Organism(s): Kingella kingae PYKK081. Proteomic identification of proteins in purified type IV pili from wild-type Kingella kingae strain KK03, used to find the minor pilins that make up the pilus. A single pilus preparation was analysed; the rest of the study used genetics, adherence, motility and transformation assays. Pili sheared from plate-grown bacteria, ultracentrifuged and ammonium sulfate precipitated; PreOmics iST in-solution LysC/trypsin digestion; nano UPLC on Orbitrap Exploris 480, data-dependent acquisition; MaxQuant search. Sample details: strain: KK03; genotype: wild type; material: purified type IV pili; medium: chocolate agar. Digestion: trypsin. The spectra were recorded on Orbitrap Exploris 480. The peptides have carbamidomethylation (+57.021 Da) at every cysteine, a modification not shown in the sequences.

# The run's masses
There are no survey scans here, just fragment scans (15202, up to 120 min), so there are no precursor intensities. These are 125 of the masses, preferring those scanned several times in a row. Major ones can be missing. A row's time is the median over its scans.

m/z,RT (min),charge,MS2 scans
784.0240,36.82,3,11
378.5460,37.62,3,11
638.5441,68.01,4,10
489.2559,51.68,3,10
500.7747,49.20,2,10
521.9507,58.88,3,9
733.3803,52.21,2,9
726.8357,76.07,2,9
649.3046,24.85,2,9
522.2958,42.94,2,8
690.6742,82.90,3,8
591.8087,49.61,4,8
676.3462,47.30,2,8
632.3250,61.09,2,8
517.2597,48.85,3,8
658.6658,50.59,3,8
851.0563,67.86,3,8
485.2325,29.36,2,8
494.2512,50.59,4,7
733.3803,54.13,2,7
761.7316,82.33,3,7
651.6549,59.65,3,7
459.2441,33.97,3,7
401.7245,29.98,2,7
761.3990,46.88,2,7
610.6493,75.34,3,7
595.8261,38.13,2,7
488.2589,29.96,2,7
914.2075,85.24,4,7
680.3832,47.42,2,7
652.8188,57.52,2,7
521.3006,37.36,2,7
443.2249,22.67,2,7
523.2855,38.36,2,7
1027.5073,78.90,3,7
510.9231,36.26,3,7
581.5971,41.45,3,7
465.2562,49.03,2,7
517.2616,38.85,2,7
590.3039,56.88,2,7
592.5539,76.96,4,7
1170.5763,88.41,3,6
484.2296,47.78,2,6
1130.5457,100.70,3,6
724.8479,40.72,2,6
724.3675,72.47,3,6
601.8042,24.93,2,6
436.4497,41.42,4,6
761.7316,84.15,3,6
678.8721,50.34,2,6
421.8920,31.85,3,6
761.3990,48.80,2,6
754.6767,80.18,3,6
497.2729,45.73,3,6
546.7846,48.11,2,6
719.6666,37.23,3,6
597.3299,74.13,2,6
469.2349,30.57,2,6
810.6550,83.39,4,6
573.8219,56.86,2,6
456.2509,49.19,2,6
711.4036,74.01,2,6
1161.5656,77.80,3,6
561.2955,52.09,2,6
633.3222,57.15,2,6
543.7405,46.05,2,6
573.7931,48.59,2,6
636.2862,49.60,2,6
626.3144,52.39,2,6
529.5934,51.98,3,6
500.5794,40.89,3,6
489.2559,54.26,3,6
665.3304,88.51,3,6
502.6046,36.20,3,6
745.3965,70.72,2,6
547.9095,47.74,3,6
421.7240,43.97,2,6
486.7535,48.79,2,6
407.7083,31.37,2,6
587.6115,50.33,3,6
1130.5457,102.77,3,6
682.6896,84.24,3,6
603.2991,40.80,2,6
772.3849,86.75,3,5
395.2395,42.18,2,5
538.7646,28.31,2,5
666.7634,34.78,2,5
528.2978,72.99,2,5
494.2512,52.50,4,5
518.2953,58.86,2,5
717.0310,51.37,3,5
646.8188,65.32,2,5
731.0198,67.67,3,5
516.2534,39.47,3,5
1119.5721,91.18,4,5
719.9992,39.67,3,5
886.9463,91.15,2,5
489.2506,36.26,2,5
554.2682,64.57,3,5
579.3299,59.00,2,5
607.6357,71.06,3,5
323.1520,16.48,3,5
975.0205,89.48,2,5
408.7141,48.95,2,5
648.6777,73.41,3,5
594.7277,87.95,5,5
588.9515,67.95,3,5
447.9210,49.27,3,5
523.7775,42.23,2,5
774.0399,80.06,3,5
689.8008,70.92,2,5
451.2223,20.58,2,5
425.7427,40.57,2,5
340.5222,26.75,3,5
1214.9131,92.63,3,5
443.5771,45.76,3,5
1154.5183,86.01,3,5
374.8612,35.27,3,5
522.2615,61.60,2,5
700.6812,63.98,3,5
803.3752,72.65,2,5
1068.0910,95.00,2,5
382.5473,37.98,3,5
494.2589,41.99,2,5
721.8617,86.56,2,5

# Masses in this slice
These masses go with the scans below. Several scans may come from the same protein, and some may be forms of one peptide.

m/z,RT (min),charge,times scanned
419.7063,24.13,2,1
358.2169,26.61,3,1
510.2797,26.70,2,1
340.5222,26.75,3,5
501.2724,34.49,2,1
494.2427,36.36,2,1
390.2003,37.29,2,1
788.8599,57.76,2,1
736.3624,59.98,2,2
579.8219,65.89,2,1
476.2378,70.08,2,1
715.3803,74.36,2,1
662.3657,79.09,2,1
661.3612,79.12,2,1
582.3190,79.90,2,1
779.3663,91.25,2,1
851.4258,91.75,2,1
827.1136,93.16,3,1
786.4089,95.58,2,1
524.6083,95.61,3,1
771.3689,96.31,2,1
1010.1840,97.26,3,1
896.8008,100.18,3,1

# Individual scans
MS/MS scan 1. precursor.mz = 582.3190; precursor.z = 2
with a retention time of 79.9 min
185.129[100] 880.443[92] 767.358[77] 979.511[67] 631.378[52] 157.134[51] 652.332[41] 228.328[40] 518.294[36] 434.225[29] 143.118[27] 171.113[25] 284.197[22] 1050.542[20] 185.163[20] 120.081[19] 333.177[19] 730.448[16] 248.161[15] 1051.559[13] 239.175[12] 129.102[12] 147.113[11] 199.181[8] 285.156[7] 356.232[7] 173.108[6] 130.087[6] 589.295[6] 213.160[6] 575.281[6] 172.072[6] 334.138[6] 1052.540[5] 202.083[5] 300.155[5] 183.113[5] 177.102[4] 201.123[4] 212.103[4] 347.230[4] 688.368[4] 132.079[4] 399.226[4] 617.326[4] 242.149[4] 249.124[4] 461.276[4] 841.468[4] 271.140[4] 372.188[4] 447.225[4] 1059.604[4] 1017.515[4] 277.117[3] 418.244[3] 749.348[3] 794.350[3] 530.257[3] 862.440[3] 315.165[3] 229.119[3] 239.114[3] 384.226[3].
Call: IAVLDAFTGEK
Probability: 99%
Labelled peaks: y1+ +K = 147.11 | y3+ +GE = 333.18 | y4+ +T = 434.23 | y6+ +AF = 652.33 | y7+ +D = 767.36 | y8+ +L = 880.44 | y9+ +V = 979.51 | y10+ +A = 1050.54 | b2+ +IA = 185.13 | b3+ +V = 284.20 | y1-H2O+ = 129.10 | y1-NH3+ = 130.09 | y3-H2O+ = 315.17 | y7-H2O+ = 749.35 | a2+ = 157.13 | int LD-CO = 201.12 | int VL = 213.16 | int LD = 229.12 | int FT = 249.12 | int LDA = 300.16 | int DAF = 334.14 | int AVLD = 399.23 | int LDAF = 447.23 | Imm-F = 120.08
Looks chimeric with: VAAGFELSNQVIGNVTK [z=3] - b2+ = 171.11 | b3+ = 242.15 | y2+ = 248.16 | y3+ = 347.23 | y4+ = 461.28 | y5+ = 518.29 | b6+ = 575.28 | y6+ = 631.38 | b7+ = 688.37 | y7+ = 730.45

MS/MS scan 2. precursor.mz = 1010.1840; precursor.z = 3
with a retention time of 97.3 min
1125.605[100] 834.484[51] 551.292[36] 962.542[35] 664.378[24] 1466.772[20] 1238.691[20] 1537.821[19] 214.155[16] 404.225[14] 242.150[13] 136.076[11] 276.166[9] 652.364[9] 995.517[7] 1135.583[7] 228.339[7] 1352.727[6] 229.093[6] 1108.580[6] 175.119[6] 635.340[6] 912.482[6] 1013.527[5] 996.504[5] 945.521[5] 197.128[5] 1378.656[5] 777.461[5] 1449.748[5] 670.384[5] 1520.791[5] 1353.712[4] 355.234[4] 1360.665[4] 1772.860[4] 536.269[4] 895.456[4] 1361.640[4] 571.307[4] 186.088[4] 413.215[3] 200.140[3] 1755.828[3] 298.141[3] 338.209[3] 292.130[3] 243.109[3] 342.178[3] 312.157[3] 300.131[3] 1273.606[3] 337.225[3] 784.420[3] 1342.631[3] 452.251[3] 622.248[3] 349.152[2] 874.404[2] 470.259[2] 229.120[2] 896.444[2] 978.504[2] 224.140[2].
Call: QIIDTVNQTYDSLANNIYQGLLFQTR
Probability: 99%
Labelled peaks: y1+ +R = 175.12 | y2+ +T = 276.17 | y3+ +Q = 404.23 | y4+ +F = 551.29 | y5+ +L = 664.38 | y6+ +L = 777.46 | y7+ +G = 834.48 | y8+ +Q = 962.54 | y9+ +Y = 1125.61 | y10+ +I = 1238.69 | y11+ +N = 1352.73 | y12+ +N = 1466.77 | y13+ +A = 1537.82 | b2+ +QI = 242.15 | b3+ +I = 355.23 | b4+ +D = 470.26 | b5+ +T = 571.31 | b7+ +VN = 784.42 | b8+ +Q = 912.48 | b9+ +T = 1013.53 | b12+ +YDS = 1378.66 | y8-NH3+ = 945.52 | y9-NH3+ = 1108.58 | y12-NH3+ = 1449.75 | y13-NH3+ = 1520.79 | b2-H2O+ = 224.14 | b3-H2O+ = 337.23 | b3-NH3+ = 338.21 | b4-H2O+ = 452.25 | b6-H2O+ = 652.36 | b8-NH3+ = 895.46 | b9-H2O+ = 995.52 | b9-NH3+ = 996.50 | b11-H2O+ = 1273.61 | b16-H2O+ = 1772.86 | a2+ = 214.16 | int AN = 186.09 | int NN = 229.09 | int ID = 229.12 | int NQ = 243.11 | int YQ = 292.13 | int ANN = 300.13 | int VNQ = 342.18 | int YQG = 349.15 | int LANN = 413.22 | Imm-Y = 136.08

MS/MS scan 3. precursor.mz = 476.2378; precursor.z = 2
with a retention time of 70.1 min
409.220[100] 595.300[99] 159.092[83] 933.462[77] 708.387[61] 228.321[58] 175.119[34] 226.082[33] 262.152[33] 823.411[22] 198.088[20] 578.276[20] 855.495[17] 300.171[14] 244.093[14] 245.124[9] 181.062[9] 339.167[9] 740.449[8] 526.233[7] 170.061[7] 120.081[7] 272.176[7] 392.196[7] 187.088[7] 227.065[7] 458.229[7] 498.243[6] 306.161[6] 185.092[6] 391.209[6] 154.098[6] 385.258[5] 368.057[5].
Call: QDLWFSR
Probability: 99%
Labelled peaks: y1+ +R = 175.12 | y2+ +S = 262.15 | y3+ +F = 409.22 | y4+ +W = 595.30 | y5+ +L = 708.39 | y6+ +D = 823.41 | b2+ +QD = 244.09 | y2-NH3+ = 245.12 | y3-H2O+ = 391.21 | y3-NH3+ = 392.20 | y4-NH3+ = 578.28 | b2-H2O+ = 226.08 | b2-NH3+ = 227.07 | b3-H2O+ = 339.17 | b4-NH3+ = 526.23 | int LW-CO = 272.18 | int LW = 300.17 | Imm-F = 120.08 | Imm-W = 159.09

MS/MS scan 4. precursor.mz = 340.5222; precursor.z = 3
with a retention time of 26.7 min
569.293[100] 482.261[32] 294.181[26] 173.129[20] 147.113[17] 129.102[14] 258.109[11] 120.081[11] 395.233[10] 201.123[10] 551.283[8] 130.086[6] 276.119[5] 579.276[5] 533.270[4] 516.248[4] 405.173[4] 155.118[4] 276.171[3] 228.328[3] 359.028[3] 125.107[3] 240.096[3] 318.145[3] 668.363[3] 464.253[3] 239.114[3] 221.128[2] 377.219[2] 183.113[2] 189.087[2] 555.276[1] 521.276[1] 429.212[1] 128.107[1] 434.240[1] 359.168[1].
Call: LTHIGSYTK
Probability: 90%
Labelled peaks: y1+ +K = 147.11 | y5+ = 555.28 | y6+ +I = 668.36 | y1-H2O+ = 129.10 | y1-NH3+ = 130.09

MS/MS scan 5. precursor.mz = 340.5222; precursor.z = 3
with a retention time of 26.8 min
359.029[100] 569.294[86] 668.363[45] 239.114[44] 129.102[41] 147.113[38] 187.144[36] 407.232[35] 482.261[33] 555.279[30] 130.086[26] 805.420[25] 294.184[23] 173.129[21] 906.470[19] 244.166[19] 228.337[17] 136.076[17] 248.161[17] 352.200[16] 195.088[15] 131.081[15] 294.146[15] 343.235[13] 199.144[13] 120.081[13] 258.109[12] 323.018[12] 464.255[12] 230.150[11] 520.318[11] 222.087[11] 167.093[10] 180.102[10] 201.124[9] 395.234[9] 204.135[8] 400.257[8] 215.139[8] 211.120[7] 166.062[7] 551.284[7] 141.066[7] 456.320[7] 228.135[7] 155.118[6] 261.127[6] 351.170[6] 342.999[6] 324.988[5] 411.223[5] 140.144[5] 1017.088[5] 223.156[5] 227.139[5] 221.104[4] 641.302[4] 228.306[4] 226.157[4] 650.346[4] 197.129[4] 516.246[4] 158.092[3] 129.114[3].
The same precursor as scan 4 and at about the same time. Recurring here: that scan's y1+, y5+ and y6+.
Call: LTHIGSYTK
Probability: 99%
Labelled peaks: y1+ +K = 147.11 | y2+ +T = 248.16 | y3+ +Y = 411.22 | y5+ +GS = 555.28 | y6+ +I = 668.36 | y7+ +H = 805.42 | y8+ +T = 906.47 | b2+ +LT = 215.14 | b3+ +H = 352.20 | y1-H2O+ = 129.10 | y1-NH3+ = 130.09 | y2-H2O+ = 230.15 | y6-H2O+ = 650.35 | b2-H2O+ = 197.13 | a2+ = 187.14 | Imm-Y = 136.08

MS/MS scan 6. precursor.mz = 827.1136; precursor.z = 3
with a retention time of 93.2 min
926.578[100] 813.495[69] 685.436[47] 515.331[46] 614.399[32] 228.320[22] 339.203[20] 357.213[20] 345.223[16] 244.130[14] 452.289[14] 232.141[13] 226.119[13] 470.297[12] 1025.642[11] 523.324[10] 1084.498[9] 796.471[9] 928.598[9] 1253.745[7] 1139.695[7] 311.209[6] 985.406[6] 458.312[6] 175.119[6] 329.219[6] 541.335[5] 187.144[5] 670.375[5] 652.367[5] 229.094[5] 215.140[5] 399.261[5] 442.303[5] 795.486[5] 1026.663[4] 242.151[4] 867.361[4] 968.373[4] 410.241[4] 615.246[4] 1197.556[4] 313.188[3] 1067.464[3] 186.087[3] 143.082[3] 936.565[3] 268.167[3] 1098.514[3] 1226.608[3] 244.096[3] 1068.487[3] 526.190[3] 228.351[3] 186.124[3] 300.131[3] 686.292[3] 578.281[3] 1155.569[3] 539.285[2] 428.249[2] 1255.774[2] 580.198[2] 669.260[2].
Call: AATILAEQNGDAANNVLQAVGLLGR
Probability: 99%
Labelled peaks: y1+ +R = 175.12 | y2+ +G = 232.14 | y3+ +L = 345.22 | y4+ +L = 458.31 | y5+ +G = 515.33 | y6+ +V = 614.40 | y7+ +A = 685.44 | y8+ +Q = 813.50 | y9+ +L = 926.58 | y10+ +V = 1025.64 | y11+ +N = 1139.70 | y12+ +N = 1253.75 | b2+ +AA = 143.08 | b3+ +T = 244.13 | b4+ +I = 357.21 | b5+ +L = 470.30 | b6+ +A = 541.34 | b7+ +E = 670.38 | b12+ = 1155.57 | b13+ +A = 1226.61 | y8-NH3+ = 796.47 | b3-H2O+ = 226.12 | b4-H2O+ = 339.20 | b5-H2O+ = 452.29 | b6-H2O+ = 523.32 | b7-H2O+ = 652.37 | a4+ = 329.22 | a5+ = 442.30 | int AN = 186.09 | int TI-CO = 187.14 | int TI = 215.14 | int NN = 229.09 | int LQ = 242.15 | int QNG = 300.13 | int LQA = 313.19 | int ATIL = 399.26

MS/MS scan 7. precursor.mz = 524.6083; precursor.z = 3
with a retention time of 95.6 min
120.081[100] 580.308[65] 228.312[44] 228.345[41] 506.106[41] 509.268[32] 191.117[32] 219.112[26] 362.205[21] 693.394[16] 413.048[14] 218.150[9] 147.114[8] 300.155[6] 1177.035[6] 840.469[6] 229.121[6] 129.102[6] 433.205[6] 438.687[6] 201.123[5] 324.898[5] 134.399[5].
Call: AFVDLGEFLAFGSAK
Probability: 99%
Labelled peaks: y1+ +K = 147.11 | y2+ +A = 218.15 | y4+ +GS = 362.21 | y5+ +F = 509.27 | y6+ +A = 580.31 | y7+ +L = 693.39 | y8+ +F = 840.47 | b2+ +AF = 219.11 | b4+ +VD = 433.21 | y1-H2O+ = 129.10 | y2-NH3+ = 201.12 | a2+ = 191.12 | int LGE = 300.16 | Imm-F = 120.08

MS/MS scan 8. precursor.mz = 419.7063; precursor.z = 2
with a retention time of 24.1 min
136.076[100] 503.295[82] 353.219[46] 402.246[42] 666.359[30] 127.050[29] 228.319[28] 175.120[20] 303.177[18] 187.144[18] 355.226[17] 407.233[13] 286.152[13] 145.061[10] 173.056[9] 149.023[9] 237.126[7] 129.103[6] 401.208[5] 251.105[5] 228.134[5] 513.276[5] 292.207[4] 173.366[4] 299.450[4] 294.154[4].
Call: GDYTVQR
Probability: 99%
Labelled peaks: y1+ +R = 175.12 | y2+ +Q = 303.18 | y3+ +V = 402.25 | y4+ +T = 503.30 | y5+ +Y = 666.36 | b2+ +GD = 173.06 | y2-NH3+ = 286.15 | a2+ = 145.06 | int VQ = 228.13 | Imm-Y = 136.08

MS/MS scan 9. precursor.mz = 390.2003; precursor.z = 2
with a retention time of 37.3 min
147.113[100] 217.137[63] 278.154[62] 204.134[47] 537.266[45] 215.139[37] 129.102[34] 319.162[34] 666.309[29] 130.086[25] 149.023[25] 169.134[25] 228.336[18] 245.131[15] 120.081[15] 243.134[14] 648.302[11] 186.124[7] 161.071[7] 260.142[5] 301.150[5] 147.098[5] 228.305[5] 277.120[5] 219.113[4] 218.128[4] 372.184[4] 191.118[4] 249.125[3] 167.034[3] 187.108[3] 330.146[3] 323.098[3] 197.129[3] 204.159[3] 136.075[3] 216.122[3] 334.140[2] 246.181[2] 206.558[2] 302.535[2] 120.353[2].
Call: IEFADGK
Probability: 90%
Labelled peaks: y1+ +K = 147.11 | y2+ +G = 204.13 | y3+ +D = 319.16 | y5+ +FA = 537.27 | y6+ +E = 666.31 | b2+ +IE = 243.13 | y1-H2O+ = 129.10 | y1-NH3+ = 130.09 | y2-H2O+ = 186.12 | y2-NH3+ = 187.11 | y3-H2O+ = 301.15 | y4-H2O+ = 372.18 | y6-H2O+ = 648.30 | a2+ = 215.14 | int FA-CO = 191.12 | int FA = 219.11 | int EF-CO = 249.13 | int EF = 277.12 | int FAD = 334.14 | Imm-F = 120.08

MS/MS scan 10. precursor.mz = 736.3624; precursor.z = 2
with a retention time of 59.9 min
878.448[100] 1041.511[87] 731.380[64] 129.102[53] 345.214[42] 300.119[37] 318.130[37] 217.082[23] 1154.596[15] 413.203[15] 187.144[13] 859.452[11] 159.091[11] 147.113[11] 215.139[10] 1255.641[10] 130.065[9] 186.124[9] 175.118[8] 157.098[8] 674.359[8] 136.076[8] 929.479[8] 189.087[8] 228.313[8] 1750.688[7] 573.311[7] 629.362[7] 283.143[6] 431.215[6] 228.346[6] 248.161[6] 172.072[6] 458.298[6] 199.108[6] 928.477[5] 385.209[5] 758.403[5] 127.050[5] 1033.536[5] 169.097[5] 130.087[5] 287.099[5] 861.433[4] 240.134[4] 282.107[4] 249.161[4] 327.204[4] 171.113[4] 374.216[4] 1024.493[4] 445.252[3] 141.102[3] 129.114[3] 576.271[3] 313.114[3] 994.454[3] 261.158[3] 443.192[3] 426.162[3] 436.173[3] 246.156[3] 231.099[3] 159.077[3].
Call: SETLYFGTQAQAR
Probability: 99%
Labelled peaks: y1+ +R = 175.12 | y2+ +A = 246.16 | y3+ +Q = 374.22 | y4+ +A = 445.25 | y5+ +Q = 573.31 | y6+ +T = 674.36 | y7+ +G = 731.38 | y8+ +F = 878.45 | y9+ +Y = 1041.51 | y10+ +L = 1154.60 | y11+ +T = 1255.64 | b2+ +SE = 217.08 | b3+ +T = 318.13 | b4+ +L = 431.22 | y9-NH3+ = 1024.49 | b3-H2O+ = 300.12 | b4-H2O+ = 413.20 | b5-H2O+ = 576.27 | a2+ = 189.09 | int GT = 159.08 | int TL-CO = 187.14 | int TL = 215.14 | int ET = 231.10 | Imm-R = 129.11 | Imm-Y = 136.08

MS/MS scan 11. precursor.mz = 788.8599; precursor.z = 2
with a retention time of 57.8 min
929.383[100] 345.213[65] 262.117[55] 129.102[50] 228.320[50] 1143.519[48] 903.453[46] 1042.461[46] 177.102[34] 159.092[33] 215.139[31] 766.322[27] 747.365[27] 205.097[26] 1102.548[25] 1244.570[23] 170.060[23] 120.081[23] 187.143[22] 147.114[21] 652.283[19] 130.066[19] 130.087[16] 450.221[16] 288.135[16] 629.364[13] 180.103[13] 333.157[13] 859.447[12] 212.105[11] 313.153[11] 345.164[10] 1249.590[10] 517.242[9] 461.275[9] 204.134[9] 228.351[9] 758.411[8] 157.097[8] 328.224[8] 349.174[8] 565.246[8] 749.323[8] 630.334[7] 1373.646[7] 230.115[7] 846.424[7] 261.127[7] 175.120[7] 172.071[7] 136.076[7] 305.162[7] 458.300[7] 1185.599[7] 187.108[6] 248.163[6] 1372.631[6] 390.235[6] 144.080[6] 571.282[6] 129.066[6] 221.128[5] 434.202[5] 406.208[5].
Call: GFGATTIYNSDTSDK
Probability: 99%
Labelled peaks: y1+ +K = 147.11 | y3+ +SD = 349.17 | y4+ +T = 450.22 | y5+ +D = 565.25 | y6+ +S = 652.28 | y7+ +N = 766.32 | y8+ +Y = 929.38 | y9+ +I = 1042.46 | y10+ +T = 1143.52 | y11+ +T = 1244.57 | y13+ +GA = 1372.63 | b2+ +GF = 205.10 | b3+ +G = 262.12 | b4+ +A = 333.16 | b5+ +T = 434.20 | y1-H2O+ = 129.10 | y1-NH3+ = 130.09 | b6-H2O+ = 517.24 | b7-H2O+ = 630.33 | a2+ = 177.10 | a4+ = 305.16 | a5+ = 406.21 | int GA = 129.07 | int TI-CO = 187.14 | int GAT-H2O = 212.11 | int TI = 215.14 | int GAT = 230.12 | Imm-F = 120.08 | Imm-Y = 136.08 | y13+ M+1 = 1373.65

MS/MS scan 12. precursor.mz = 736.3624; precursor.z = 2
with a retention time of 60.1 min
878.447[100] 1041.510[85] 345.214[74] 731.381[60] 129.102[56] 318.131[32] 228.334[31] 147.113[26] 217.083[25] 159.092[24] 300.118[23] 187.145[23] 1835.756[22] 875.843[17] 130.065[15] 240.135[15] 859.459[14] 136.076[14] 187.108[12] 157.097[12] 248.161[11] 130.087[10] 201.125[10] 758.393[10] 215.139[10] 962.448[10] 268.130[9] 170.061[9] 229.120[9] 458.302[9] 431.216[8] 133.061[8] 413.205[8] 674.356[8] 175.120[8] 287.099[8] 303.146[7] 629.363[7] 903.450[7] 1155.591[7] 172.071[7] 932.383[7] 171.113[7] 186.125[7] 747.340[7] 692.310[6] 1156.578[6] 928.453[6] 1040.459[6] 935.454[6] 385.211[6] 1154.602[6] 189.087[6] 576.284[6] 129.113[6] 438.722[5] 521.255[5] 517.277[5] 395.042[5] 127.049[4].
The same precursor as scan 10 and at about the same time. Shared peaks include that scan's b3+, b4+, y1+, y6+, y7+, y8+, y9+ and y10+.
Call: SETLYFGTQAQAR
Probability: 99%
Labelled peaks: y1+ +R = 175.12 | y6+ = 674.36 | y7+ +G = 731.38 | y8+ +F = 878.45 | y9+ +Y = 1041.51 | y9++ = 521.26 | y10+ +L = 1154.60 | b2+ +SE = 217.08 | b3+ +T = 318.13 | b4+ +L = 431.22 | b3-H2O+ = 300.12 | b4-H2O+ = 413.21 | a2+ = 189.09 | Imm-R = 129.11 | Imm-Y = 136.08

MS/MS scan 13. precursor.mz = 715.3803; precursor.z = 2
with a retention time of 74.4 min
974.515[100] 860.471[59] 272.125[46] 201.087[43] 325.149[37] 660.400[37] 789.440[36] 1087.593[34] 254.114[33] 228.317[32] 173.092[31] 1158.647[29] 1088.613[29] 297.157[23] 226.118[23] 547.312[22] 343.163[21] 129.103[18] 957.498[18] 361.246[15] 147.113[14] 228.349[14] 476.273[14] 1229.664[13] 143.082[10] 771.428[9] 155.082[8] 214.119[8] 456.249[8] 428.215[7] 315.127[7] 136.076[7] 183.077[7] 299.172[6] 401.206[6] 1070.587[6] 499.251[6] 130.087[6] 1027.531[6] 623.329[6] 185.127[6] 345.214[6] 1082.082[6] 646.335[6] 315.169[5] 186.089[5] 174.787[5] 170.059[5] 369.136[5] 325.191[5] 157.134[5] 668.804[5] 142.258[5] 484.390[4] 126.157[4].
Call: EAAALNAELADTLK
Probability: 99%
Labelled peaks: y1+ +K = 147.11 | y3+ +TL = 361.25 | y4+ +D = 476.27 | y5+ +A = 547.31 | y6+ +L = 660.40 | y7+ +E = 789.44 | y8+ +A = 860.47 | y9+ +N = 974.52 | y10+ +L = 1087.59 | y11+ +A = 1158.65 | y12+ +A = 1229.66 | b2+ +EA = 201.09 | b3+ +A = 272.13 | b4+ +A = 343.16 | b5+ +L = 456.25 | y1-H2O+ = 129.10 | y1-NH3+ = 130.09 | y7-H2O+ = 771.43 | y9-NH3+ = 957.50 | y10-NH3+ = 1070.59 | b2-H2O+ = 183.08 | b3-H2O+ = 254.11 | b4-H2O+ = 325.15 | a2+ = 173.09 | a4+ = 315.17 | int AA = 143.08 | int NA = 186.09 | int AAA = 214.12 | int ALN = 299.17 | int LADT = 401.21 | int LNAE = 428.22

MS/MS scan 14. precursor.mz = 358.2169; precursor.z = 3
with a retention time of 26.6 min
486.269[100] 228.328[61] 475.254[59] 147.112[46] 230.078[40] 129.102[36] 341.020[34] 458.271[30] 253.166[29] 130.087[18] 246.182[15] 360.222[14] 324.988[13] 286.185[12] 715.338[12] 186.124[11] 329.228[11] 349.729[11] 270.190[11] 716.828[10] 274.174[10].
Call: KGIVLDAQTK
Probability: 60%
Labelled peaks: y1+ +K = 147.11 | b2+ +KG = 186.12 | y1-H2O+ = 129.10 | y1-NH3+ = 130.09

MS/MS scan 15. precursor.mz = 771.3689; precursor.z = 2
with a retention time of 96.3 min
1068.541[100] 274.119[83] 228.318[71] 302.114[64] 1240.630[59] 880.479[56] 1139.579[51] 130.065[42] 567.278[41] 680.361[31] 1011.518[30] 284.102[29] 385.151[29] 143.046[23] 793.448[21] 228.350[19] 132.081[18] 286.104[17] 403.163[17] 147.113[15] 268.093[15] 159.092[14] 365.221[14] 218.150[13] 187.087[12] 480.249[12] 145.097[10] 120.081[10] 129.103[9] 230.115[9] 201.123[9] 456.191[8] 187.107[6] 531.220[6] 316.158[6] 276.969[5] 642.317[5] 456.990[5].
Call: DWTAGMSLLSDFAK
Probability: 99%
Labelled peaks: y1+ +K = 147.11 | y2+ +A = 218.15 | y3+ +F = 365.22 | y4+ +D = 480.25 | y5+ +S = 567.28 | y6+ +L = 680.36 | y7+ +L = 793.45 | y8+ +S = 880.48 | y9+ +M = 1011.52 | y10+ +G = 1068.54 | y11+ +A = 1139.58 | y12+ +T = 1240.63 | b2+ +DW = 302.11 | b3+ +T = 403.16 | b5+ +AG = 531.22 | y1-H2O+ = 129.10 | y2-NH3+ = 201.12 | b2-H2O+ = 284.10 | b3-H2O+ = 385.15 | b4-H2O+ = 456.19 | a2+ = 274.12 | int TAG = 230.12 | Imm-F = 120.08 | Imm-W = 159.09

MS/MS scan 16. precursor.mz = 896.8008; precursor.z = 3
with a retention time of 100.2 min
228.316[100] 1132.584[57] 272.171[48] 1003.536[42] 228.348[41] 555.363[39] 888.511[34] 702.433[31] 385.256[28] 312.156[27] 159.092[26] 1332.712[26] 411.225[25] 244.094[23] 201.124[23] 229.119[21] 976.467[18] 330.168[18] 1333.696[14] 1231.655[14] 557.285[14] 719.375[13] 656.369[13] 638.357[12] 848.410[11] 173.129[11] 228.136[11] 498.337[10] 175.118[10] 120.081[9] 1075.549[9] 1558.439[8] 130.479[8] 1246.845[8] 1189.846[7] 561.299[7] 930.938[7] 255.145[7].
Call: DLTVQVLGQTDSVTVEDWFGIIPR
Probability: 99%
Labelled peaks: y1+ +R = 175.12 | y2+ +P = 272.17 | y3+ +I = 385.26 | y4+ +I = 498.34 | y5+ +G = 555.36 | y6+ +F = 702.43 | y7+ +W = 888.51 | y8+ +D = 1003.54 | y9+ +E = 1132.58 | y10+ +V = 1231.66 | y11+ +T = 1332.71 | b2+ +DL = 229.12 | b3+ +T = 330.17 | b5+ +VQ = 557.29 | b6+ +V = 656.37 | y2-NH3+ = 255.15 | b3-H2O+ = 312.16 | b4-H2O+ = 411.23 | b6-H2O+ = 638.36 | a2+ = 201.12 | int VQ = 228.14 | Imm-F = 120.08 | Imm-W = 159.09

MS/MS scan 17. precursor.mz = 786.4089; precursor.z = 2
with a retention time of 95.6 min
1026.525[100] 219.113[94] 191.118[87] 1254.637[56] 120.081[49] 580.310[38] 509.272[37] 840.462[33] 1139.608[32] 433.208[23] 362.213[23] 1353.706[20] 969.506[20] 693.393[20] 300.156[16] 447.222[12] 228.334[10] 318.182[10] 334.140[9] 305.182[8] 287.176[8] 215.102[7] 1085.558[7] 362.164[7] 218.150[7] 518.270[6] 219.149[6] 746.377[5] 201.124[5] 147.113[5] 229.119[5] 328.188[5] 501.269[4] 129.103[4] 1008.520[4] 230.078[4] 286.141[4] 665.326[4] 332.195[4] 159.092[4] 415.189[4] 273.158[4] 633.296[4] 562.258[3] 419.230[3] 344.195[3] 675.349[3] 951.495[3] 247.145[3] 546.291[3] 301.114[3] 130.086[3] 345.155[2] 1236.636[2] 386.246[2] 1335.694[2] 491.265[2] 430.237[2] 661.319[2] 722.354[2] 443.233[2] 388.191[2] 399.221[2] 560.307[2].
The same neutral mass as scan 7, in a different charge state and at about the same time. Recurring here: scan 7's b2+, b4+, y1+, y2+, y5+, y6+, y7+ and y8+.
Call: AFVDLGEFLAFGSAK
Probability: 99%
Labelled peaks: y1+ +K = 147.11 | y2+ +A = 218.15 | y3+ +S = 305.18 | y5+ +FG = 509.27 | y6+ +A = 580.31 | y7+ +L = 693.39 | y8+ +F = 840.46 | y9+ +E = 969.51 | y10+ +G = 1026.53 | y11+ +L = 1139.61 | y12+ +D = 1254.64 | y13+ +V = 1353.71 | b2+ +AF = 219.11 | b3+ +V = 318.18 | b4+ +D = 433.21 | b5+ +L = 546.29 | y1-H2O+ = 129.10 | y1-NH3+ = 130.09 | y2-NH3+ = 201.12 | y4-H2O+ = 344.20 | y5-H2O+ = 491.27 | y9-H2O+ = 951.50 | y10-H2O+ = 1008.52 | y12-H2O+ = 1236.64 | y13-H2O+ = 1335.69 | a2+ = 191.12 | int VD = 215.10 | int FV-CO = 219.15 | int DL = 229.12 | int FV = 247.15 | int DLG = 286.14 | int LGE = 300.16 | int VDL = 328.19 | int FLA = 332.20 | int GEF = 334.14 | int LGEF = 447.22 | Imm-F = 120.08

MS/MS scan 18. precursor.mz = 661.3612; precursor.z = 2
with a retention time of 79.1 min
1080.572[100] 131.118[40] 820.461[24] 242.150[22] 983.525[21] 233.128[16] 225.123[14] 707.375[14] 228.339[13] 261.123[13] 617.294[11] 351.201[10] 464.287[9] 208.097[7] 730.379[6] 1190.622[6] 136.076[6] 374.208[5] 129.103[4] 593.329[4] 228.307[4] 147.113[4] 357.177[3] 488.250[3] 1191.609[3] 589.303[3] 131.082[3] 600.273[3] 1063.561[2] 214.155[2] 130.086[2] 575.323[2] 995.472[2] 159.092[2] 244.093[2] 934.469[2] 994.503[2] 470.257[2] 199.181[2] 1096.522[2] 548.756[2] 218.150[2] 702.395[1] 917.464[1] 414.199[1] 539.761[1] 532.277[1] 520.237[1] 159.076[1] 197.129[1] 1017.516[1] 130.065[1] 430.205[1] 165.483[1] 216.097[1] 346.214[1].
Call: LQPYLNEIGFK
Probability: 99%
Labelled peaks: y1+ +K = 147.11 | y3+ +GF = 351.20 | y4+ +I = 464.29 | y5+ +E = 593.33 | y6+ +N = 707.38 | y7+ +L = 820.46 | y8+ +Y = 983.53 | y9+ +P = 1080.57 | b2+ +LQ = 242.15 | y1-H2O+ = 129.10 | y1-NH3+ = 130.09 | y5-H2O+ = 575.32 | y9-NH3+ = 1063.56 | y9-NH3++ = 532.28 | y10-H2O+ = 1190.62 | y10-NH3+ = 1191.61 | b2-NH3+ = 225.12 | a2+ = 214.16 | int NE-CO = 216.10 | int PY-CO = 233.13 | int NE = 244.09 | int PY = 261.12 | int LNE = 357.18 | int PYL = 374.21 | int NEIG = 414.20 | int LNEI = 470.26 | int PYLN = 488.25 | int YLNE = 520.24 | int PYLNE = 617.29 | int PYLNEI = 730.38 | Imm-Y = 136.08

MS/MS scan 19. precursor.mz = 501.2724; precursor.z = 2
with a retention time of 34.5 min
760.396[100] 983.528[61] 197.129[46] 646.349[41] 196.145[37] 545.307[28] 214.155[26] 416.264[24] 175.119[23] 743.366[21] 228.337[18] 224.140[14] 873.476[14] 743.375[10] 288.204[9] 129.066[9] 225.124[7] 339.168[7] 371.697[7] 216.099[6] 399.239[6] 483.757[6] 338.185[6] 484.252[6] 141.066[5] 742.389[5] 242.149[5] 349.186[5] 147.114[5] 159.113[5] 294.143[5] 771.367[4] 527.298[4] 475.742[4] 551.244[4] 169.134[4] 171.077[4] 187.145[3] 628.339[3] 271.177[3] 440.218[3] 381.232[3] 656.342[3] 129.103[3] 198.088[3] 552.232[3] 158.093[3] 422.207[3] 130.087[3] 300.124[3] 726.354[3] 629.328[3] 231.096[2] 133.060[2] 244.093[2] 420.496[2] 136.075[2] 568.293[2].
Call: QLNTEQLR
Probability: 99%
Labelled peaks: y1+ +R = 175.12 | y2+ +L = 288.20 | y3+ +Q = 416.26 | y4+ +E = 545.31 | y5+ +T = 646.35 | y6+ +N = 760.40 | y7+ +L = 873.48 | b2+ +QL = 242.15 | y1-NH3+ = 158.09 | y2-NH3+ = 271.18 | y3-NH3+ = 399.24 | y4-H2O+ = 527.30 | y5-H2O+ = 628.34 | y5-NH3+ = 629.33 | y6-H2O+ = 742.39 | y6-NH3+ = 743.37 | y6-H2O++ = 371.70 | b2-H2O+ = 224.14 | b2-NH3+ = 225.12 | b3-H2O+ = 338.19 | b3-NH3+ = 339.17 | b4-NH3+ = 440.22 | a2+ = 214.16 | int NT-H2O = 198.09 | int NT = 216.10 | int TE = 231.10

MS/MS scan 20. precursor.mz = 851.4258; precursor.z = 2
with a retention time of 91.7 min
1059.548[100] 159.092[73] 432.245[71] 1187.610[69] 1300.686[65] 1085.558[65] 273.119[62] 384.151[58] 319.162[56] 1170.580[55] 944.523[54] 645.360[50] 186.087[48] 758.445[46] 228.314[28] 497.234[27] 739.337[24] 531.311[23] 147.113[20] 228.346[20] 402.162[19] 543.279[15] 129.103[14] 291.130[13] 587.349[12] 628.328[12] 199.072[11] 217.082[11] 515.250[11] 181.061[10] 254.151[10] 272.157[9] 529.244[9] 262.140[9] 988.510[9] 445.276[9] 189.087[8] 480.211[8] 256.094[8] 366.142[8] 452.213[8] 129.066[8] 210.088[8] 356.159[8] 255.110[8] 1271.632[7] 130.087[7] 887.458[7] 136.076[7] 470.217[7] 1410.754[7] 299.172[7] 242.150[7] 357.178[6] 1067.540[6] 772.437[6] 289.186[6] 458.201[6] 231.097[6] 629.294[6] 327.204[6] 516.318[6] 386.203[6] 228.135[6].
Call: ESGQLQDWLNVLGDK
Probability: 99%
Labelled peaks: y1+ +K = 147.11 | y2+ +D = 262.14 | y3+ +G = 319.16 | y4+ +L = 432.25 | y5+ +V = 531.31 | y6+ +N = 645.36 | y7+ +L = 758.45 | y8+ +W = 944.52 | y9+ +D = 1059.55 | y10+ +Q = 1187.61 | y11+ +L = 1300.69 | b2+ +ES = 217.08 | b4+ +GQ = 402.16 | b5+ +L = 515.25 | y1-H2O+ = 129.10 | y1-NH3+ = 130.09 | y6-NH3+ = 628.33 | y10-NH3+ = 1170.58 | y12-H2O+ = 1410.75 | b2-H2O+ = 199.07 | b3-H2O+ = 256.09 | b4-H2O+ = 384.15 | b5-H2O+ = 497.23 | a2+ = 189.09 | int GQ = 186.09 | int LN = 228.14 | int QL = 242.15 | int SGQ-H2O = 255.11 | int SGQ = 273.12 | int GQL = 299.17 | int LNV = 327.20 | int LQD = 357.18 | int SGQL = 386.20 | int DWLN = 529.24 | Imm-W = 159.09

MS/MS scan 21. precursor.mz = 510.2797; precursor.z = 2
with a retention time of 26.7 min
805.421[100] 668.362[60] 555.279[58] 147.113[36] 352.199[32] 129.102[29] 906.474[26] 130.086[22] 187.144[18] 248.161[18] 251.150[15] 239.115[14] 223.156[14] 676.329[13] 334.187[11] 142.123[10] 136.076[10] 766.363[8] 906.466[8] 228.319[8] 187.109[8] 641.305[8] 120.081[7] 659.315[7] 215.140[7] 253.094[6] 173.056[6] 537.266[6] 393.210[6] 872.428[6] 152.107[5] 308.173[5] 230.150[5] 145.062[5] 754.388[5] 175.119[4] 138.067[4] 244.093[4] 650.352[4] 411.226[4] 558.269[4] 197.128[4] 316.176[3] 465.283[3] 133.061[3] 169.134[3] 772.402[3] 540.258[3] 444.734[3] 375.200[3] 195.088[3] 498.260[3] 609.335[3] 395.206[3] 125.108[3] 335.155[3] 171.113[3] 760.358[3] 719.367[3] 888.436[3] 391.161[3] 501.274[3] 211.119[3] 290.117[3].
The same neutral mass as scan 4, at another charge and at about the same time. Recurring here: that scan's y1+, y5+ and y6+.
Call: LTHIGSYTK
Probability: 99%
Labelled peaks: y1+ +K = 147.11 | y2+ +T = 248.16 | y3+ +Y = 411.23 | y4+ +S = 498.26 | y5+ +G = 555.28 | y6+ +I = 668.36 | y7+ +H = 805.42 | y8+ +T = 906.47 | b2+ +LT = 215.14 | b3+ +H = 352.20 | b4+ +I = 465.28 | b6+ +GS = 609.34 | b7+ +Y = 772.40 | y1-H2O+ = 129.10 | y1-NH3+ = 130.09 | y2-H2O+ = 230.15 | y3-H2O+ = 393.21 | y5-H2O+ = 537.27 | y6-H2O+ = 650.35 | y8-H2O++ = 444.73 | b2-H2O+ = 197.13 | b3-H2O+ = 334.19 | b7-H2O+ = 754.39 | a2+ = 187.14 | precursor-H2O++ = 501.27 | int GS = 145.06 | int IG = 171.11 | int TH-CO = 211.12 | int HI-CO = 223.16 | int TH = 239.12 | int HI = 251.15 | int HIG = 308.17 | int HIGS = 395.21 | Imm-Y = 136.08

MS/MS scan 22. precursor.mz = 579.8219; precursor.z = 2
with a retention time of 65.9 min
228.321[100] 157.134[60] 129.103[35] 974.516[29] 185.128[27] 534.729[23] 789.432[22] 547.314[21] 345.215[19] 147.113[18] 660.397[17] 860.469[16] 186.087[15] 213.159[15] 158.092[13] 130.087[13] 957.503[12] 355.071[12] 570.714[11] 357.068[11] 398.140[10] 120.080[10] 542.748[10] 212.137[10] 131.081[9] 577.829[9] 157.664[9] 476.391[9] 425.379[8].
Compared with scan 13, this peptide measures about 271.12 Da lighter. The peaks in common include that scan's y1+, y5+, y6+, y7+, y8+ and y9+. Shifted by that mass: scan 13's b5+ to 185.13 (b2+ here).
Call: ALNAELADTLK
Probability: 99%
Labelled peaks: y1+ +K = 147.11 | y5+ = 547.31 | y6+ +L = 660.40 | y7+ +E = 789.43 | y8+ +A = 860.47 | y9+ +N = 974.52 | b2+ +AL = 185.13 | y1-H2O+ = 129.10 | y1-NH3+ = 130.09 | y9-NH3+ = 957.50 | a2+ = 157.13 | int NA-CO = 158.09 | int NA = 186.09

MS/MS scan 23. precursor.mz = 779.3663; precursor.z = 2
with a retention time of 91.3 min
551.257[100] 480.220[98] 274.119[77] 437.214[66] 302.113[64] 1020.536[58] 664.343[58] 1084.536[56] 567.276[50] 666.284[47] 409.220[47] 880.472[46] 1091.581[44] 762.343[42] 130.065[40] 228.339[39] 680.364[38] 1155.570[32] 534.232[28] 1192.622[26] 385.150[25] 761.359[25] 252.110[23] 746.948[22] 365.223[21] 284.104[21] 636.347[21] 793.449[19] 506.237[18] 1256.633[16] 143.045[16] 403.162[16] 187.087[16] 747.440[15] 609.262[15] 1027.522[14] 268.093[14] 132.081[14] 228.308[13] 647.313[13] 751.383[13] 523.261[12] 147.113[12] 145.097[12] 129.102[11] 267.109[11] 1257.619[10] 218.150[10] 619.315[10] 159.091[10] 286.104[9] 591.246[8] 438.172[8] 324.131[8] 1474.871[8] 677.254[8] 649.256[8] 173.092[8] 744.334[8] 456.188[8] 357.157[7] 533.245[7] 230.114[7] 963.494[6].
Against scan 15, this peptide measures about 15.99 Da heavier. Recurring here: that scan's b3+, y1+, y2+, y3+, y5+, y6+, y7+ and y8+. Shifted by that mass: scan 15's y9+ to 1027.52, y10+ to 1084.54, y11+ to 1155.57, y12+ to 1256.63.
Call: DWTAGM[Oxidation]SLLSDFAK
Probability: 99%
Labelled peaks: y1+ +K = 147.11 | y2+ +A = 218.15 | y3+ +F = 365.22 | y5+ +SD = 567.28 | y6+ +L = 680.36 | y7+ +L = 793.45 | y8+ +S = 880.47 | y9+ +M[Oxidation] = 1027.52 | y10+ +G = 1084.54 | y11+ +A = 1155.57 | y12+ +T = 1256.63 | b2+ +DW = 302.11 | b3+ +T = 403.16 | y1-H2O+ = 129.10 | y10-CH4SO+ = 1020.54 | y11-CH4SO+ = 1091.58 | y12-CH4SO+ = 1192.62 | b2-H2O+ = 284.10 | b3-H2O+ = 385.15 | b4-H2O+ = 456.19 | a2+ = 274.12 | int TAG = 230.11 | Imm-W = 159.09

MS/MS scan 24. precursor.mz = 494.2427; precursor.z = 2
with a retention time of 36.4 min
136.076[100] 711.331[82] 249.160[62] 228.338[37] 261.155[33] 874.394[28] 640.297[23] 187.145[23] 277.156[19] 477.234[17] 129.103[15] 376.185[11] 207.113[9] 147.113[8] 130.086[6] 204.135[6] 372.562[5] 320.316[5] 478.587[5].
Call: LYAYTDGGK
Probability: 99%
Labelled peaks: y1+ +K = 147.11 | y2+ +G = 204.14 | y3+ +G = 261.16 | y4+ +D = 376.19 | y5+ +T = 477.23 | y6+ +Y = 640.30 | y7+ +A = 711.33 | y8+ +Y = 874.39 | b2+ +LY = 277.16 | y1-H2O+ = 129.10 | y1-NH3+ = 130.09 | a2+ = 249.16 | Imm-Y = 136.08

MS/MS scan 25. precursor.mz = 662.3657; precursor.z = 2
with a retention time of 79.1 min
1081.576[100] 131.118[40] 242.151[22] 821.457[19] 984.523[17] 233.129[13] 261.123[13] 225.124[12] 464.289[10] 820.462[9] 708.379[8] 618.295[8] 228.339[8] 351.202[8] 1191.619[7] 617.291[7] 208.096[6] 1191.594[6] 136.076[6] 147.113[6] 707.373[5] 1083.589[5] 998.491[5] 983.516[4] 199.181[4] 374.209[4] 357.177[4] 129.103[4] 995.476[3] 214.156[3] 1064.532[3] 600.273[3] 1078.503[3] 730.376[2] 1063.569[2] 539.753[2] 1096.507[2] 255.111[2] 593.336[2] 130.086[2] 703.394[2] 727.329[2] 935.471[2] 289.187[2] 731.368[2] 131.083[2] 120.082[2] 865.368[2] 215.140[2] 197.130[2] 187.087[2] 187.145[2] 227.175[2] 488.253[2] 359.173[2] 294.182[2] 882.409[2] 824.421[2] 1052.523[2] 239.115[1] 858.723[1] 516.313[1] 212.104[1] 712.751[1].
Call: LQPYLNEIGFK isolated at M+2
Probability: 99%
Labelled peaks: y1+ +K = 147.11 | y2+ +F = 294.18 | y3+ +G = 351.20 | y4+ +I = 464.29 | y5+ +E = 593.34 | y6+ +N = 707.37 | y7+ +L = 820.46 | y8+ +Y = 983.52 | b2+ +LQ = 242.15 | y1-H2O+ = 129.10 | y1-NH3+ = 130.09 | y10-NH3+ = 1191.59 | b2-NH3+ = 225.12 | a2+ = 214.16 | int LNE = 357.18 | int PYL = 374.21 | int PYLN = 488.25 | int PYLNE = 617.29 | int PYLNEI = 730.38 | Imm-F = 120.08 | Imm-Y = 136.08 | int PYLNE M+1 = 618.30 | y6+ M+1 = 708.38 | y8+ M+1 = 984.52

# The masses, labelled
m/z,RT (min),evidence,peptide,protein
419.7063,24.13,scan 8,GDYTVQR,cya
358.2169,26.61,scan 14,KGIVLDAQTK (uncertain),"cya, if the peptide is right"
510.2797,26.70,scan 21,LTHIGSYTK,cya
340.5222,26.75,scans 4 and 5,LTHIGSYTK,cya
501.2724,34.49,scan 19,QLNTEQLR,cya
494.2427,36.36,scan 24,LYAYTDGGK,cya
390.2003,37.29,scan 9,IEFADGK,cya
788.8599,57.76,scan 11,GFGATTIYNSDTSDK,cya
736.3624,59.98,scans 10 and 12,SETLYFGTQAQAR,cya
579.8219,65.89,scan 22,ALNAELADTLK,cya
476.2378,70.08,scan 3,QDLWFSR,cya
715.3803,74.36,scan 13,EAAALNAELADTLK,cya
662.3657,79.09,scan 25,LQPYLNEIGFK isolated at M+2,cya
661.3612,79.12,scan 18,LQPYLNEIGFK,cya
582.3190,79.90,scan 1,IAVLDAFTGEK,cya
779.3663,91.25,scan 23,DWTAGM[Oxidation]SLLSDFAK,cya
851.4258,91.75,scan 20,ESGQLQDWLNVLGDK,cya
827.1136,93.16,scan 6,AATILAEQNGDAANNVLQAVGLLGR,cya
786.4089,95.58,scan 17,AFVDLGEFLAFGSAK,cya
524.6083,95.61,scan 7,AFVDLGEFLAFGSAK,cya
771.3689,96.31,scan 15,DWTAGMSLLSDFAK,cya
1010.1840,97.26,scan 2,QIIDTVNQTYDSLANNIYQGLLFQTR,cya
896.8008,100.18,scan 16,DLTVQVLGQTDSVTVEDWFGIIPR,cya

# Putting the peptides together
- Scans 1, 2, 3, 4, 5, 6, 7, 8, 9, 10, 11, 12, 13, 15, 16, 17, 18, 19, 20, 21, 22, 23, 24 and 25: 18 peptides of Cyclolysin (cya, A0AAX2J0F3). These scans cover residues 29-37, 86-99, 179-239, 268-296, 300-339, 374-388, 612-633, 646-654, 729-735 and 739-762 of its 817 residues. Scan 14 may belong here too.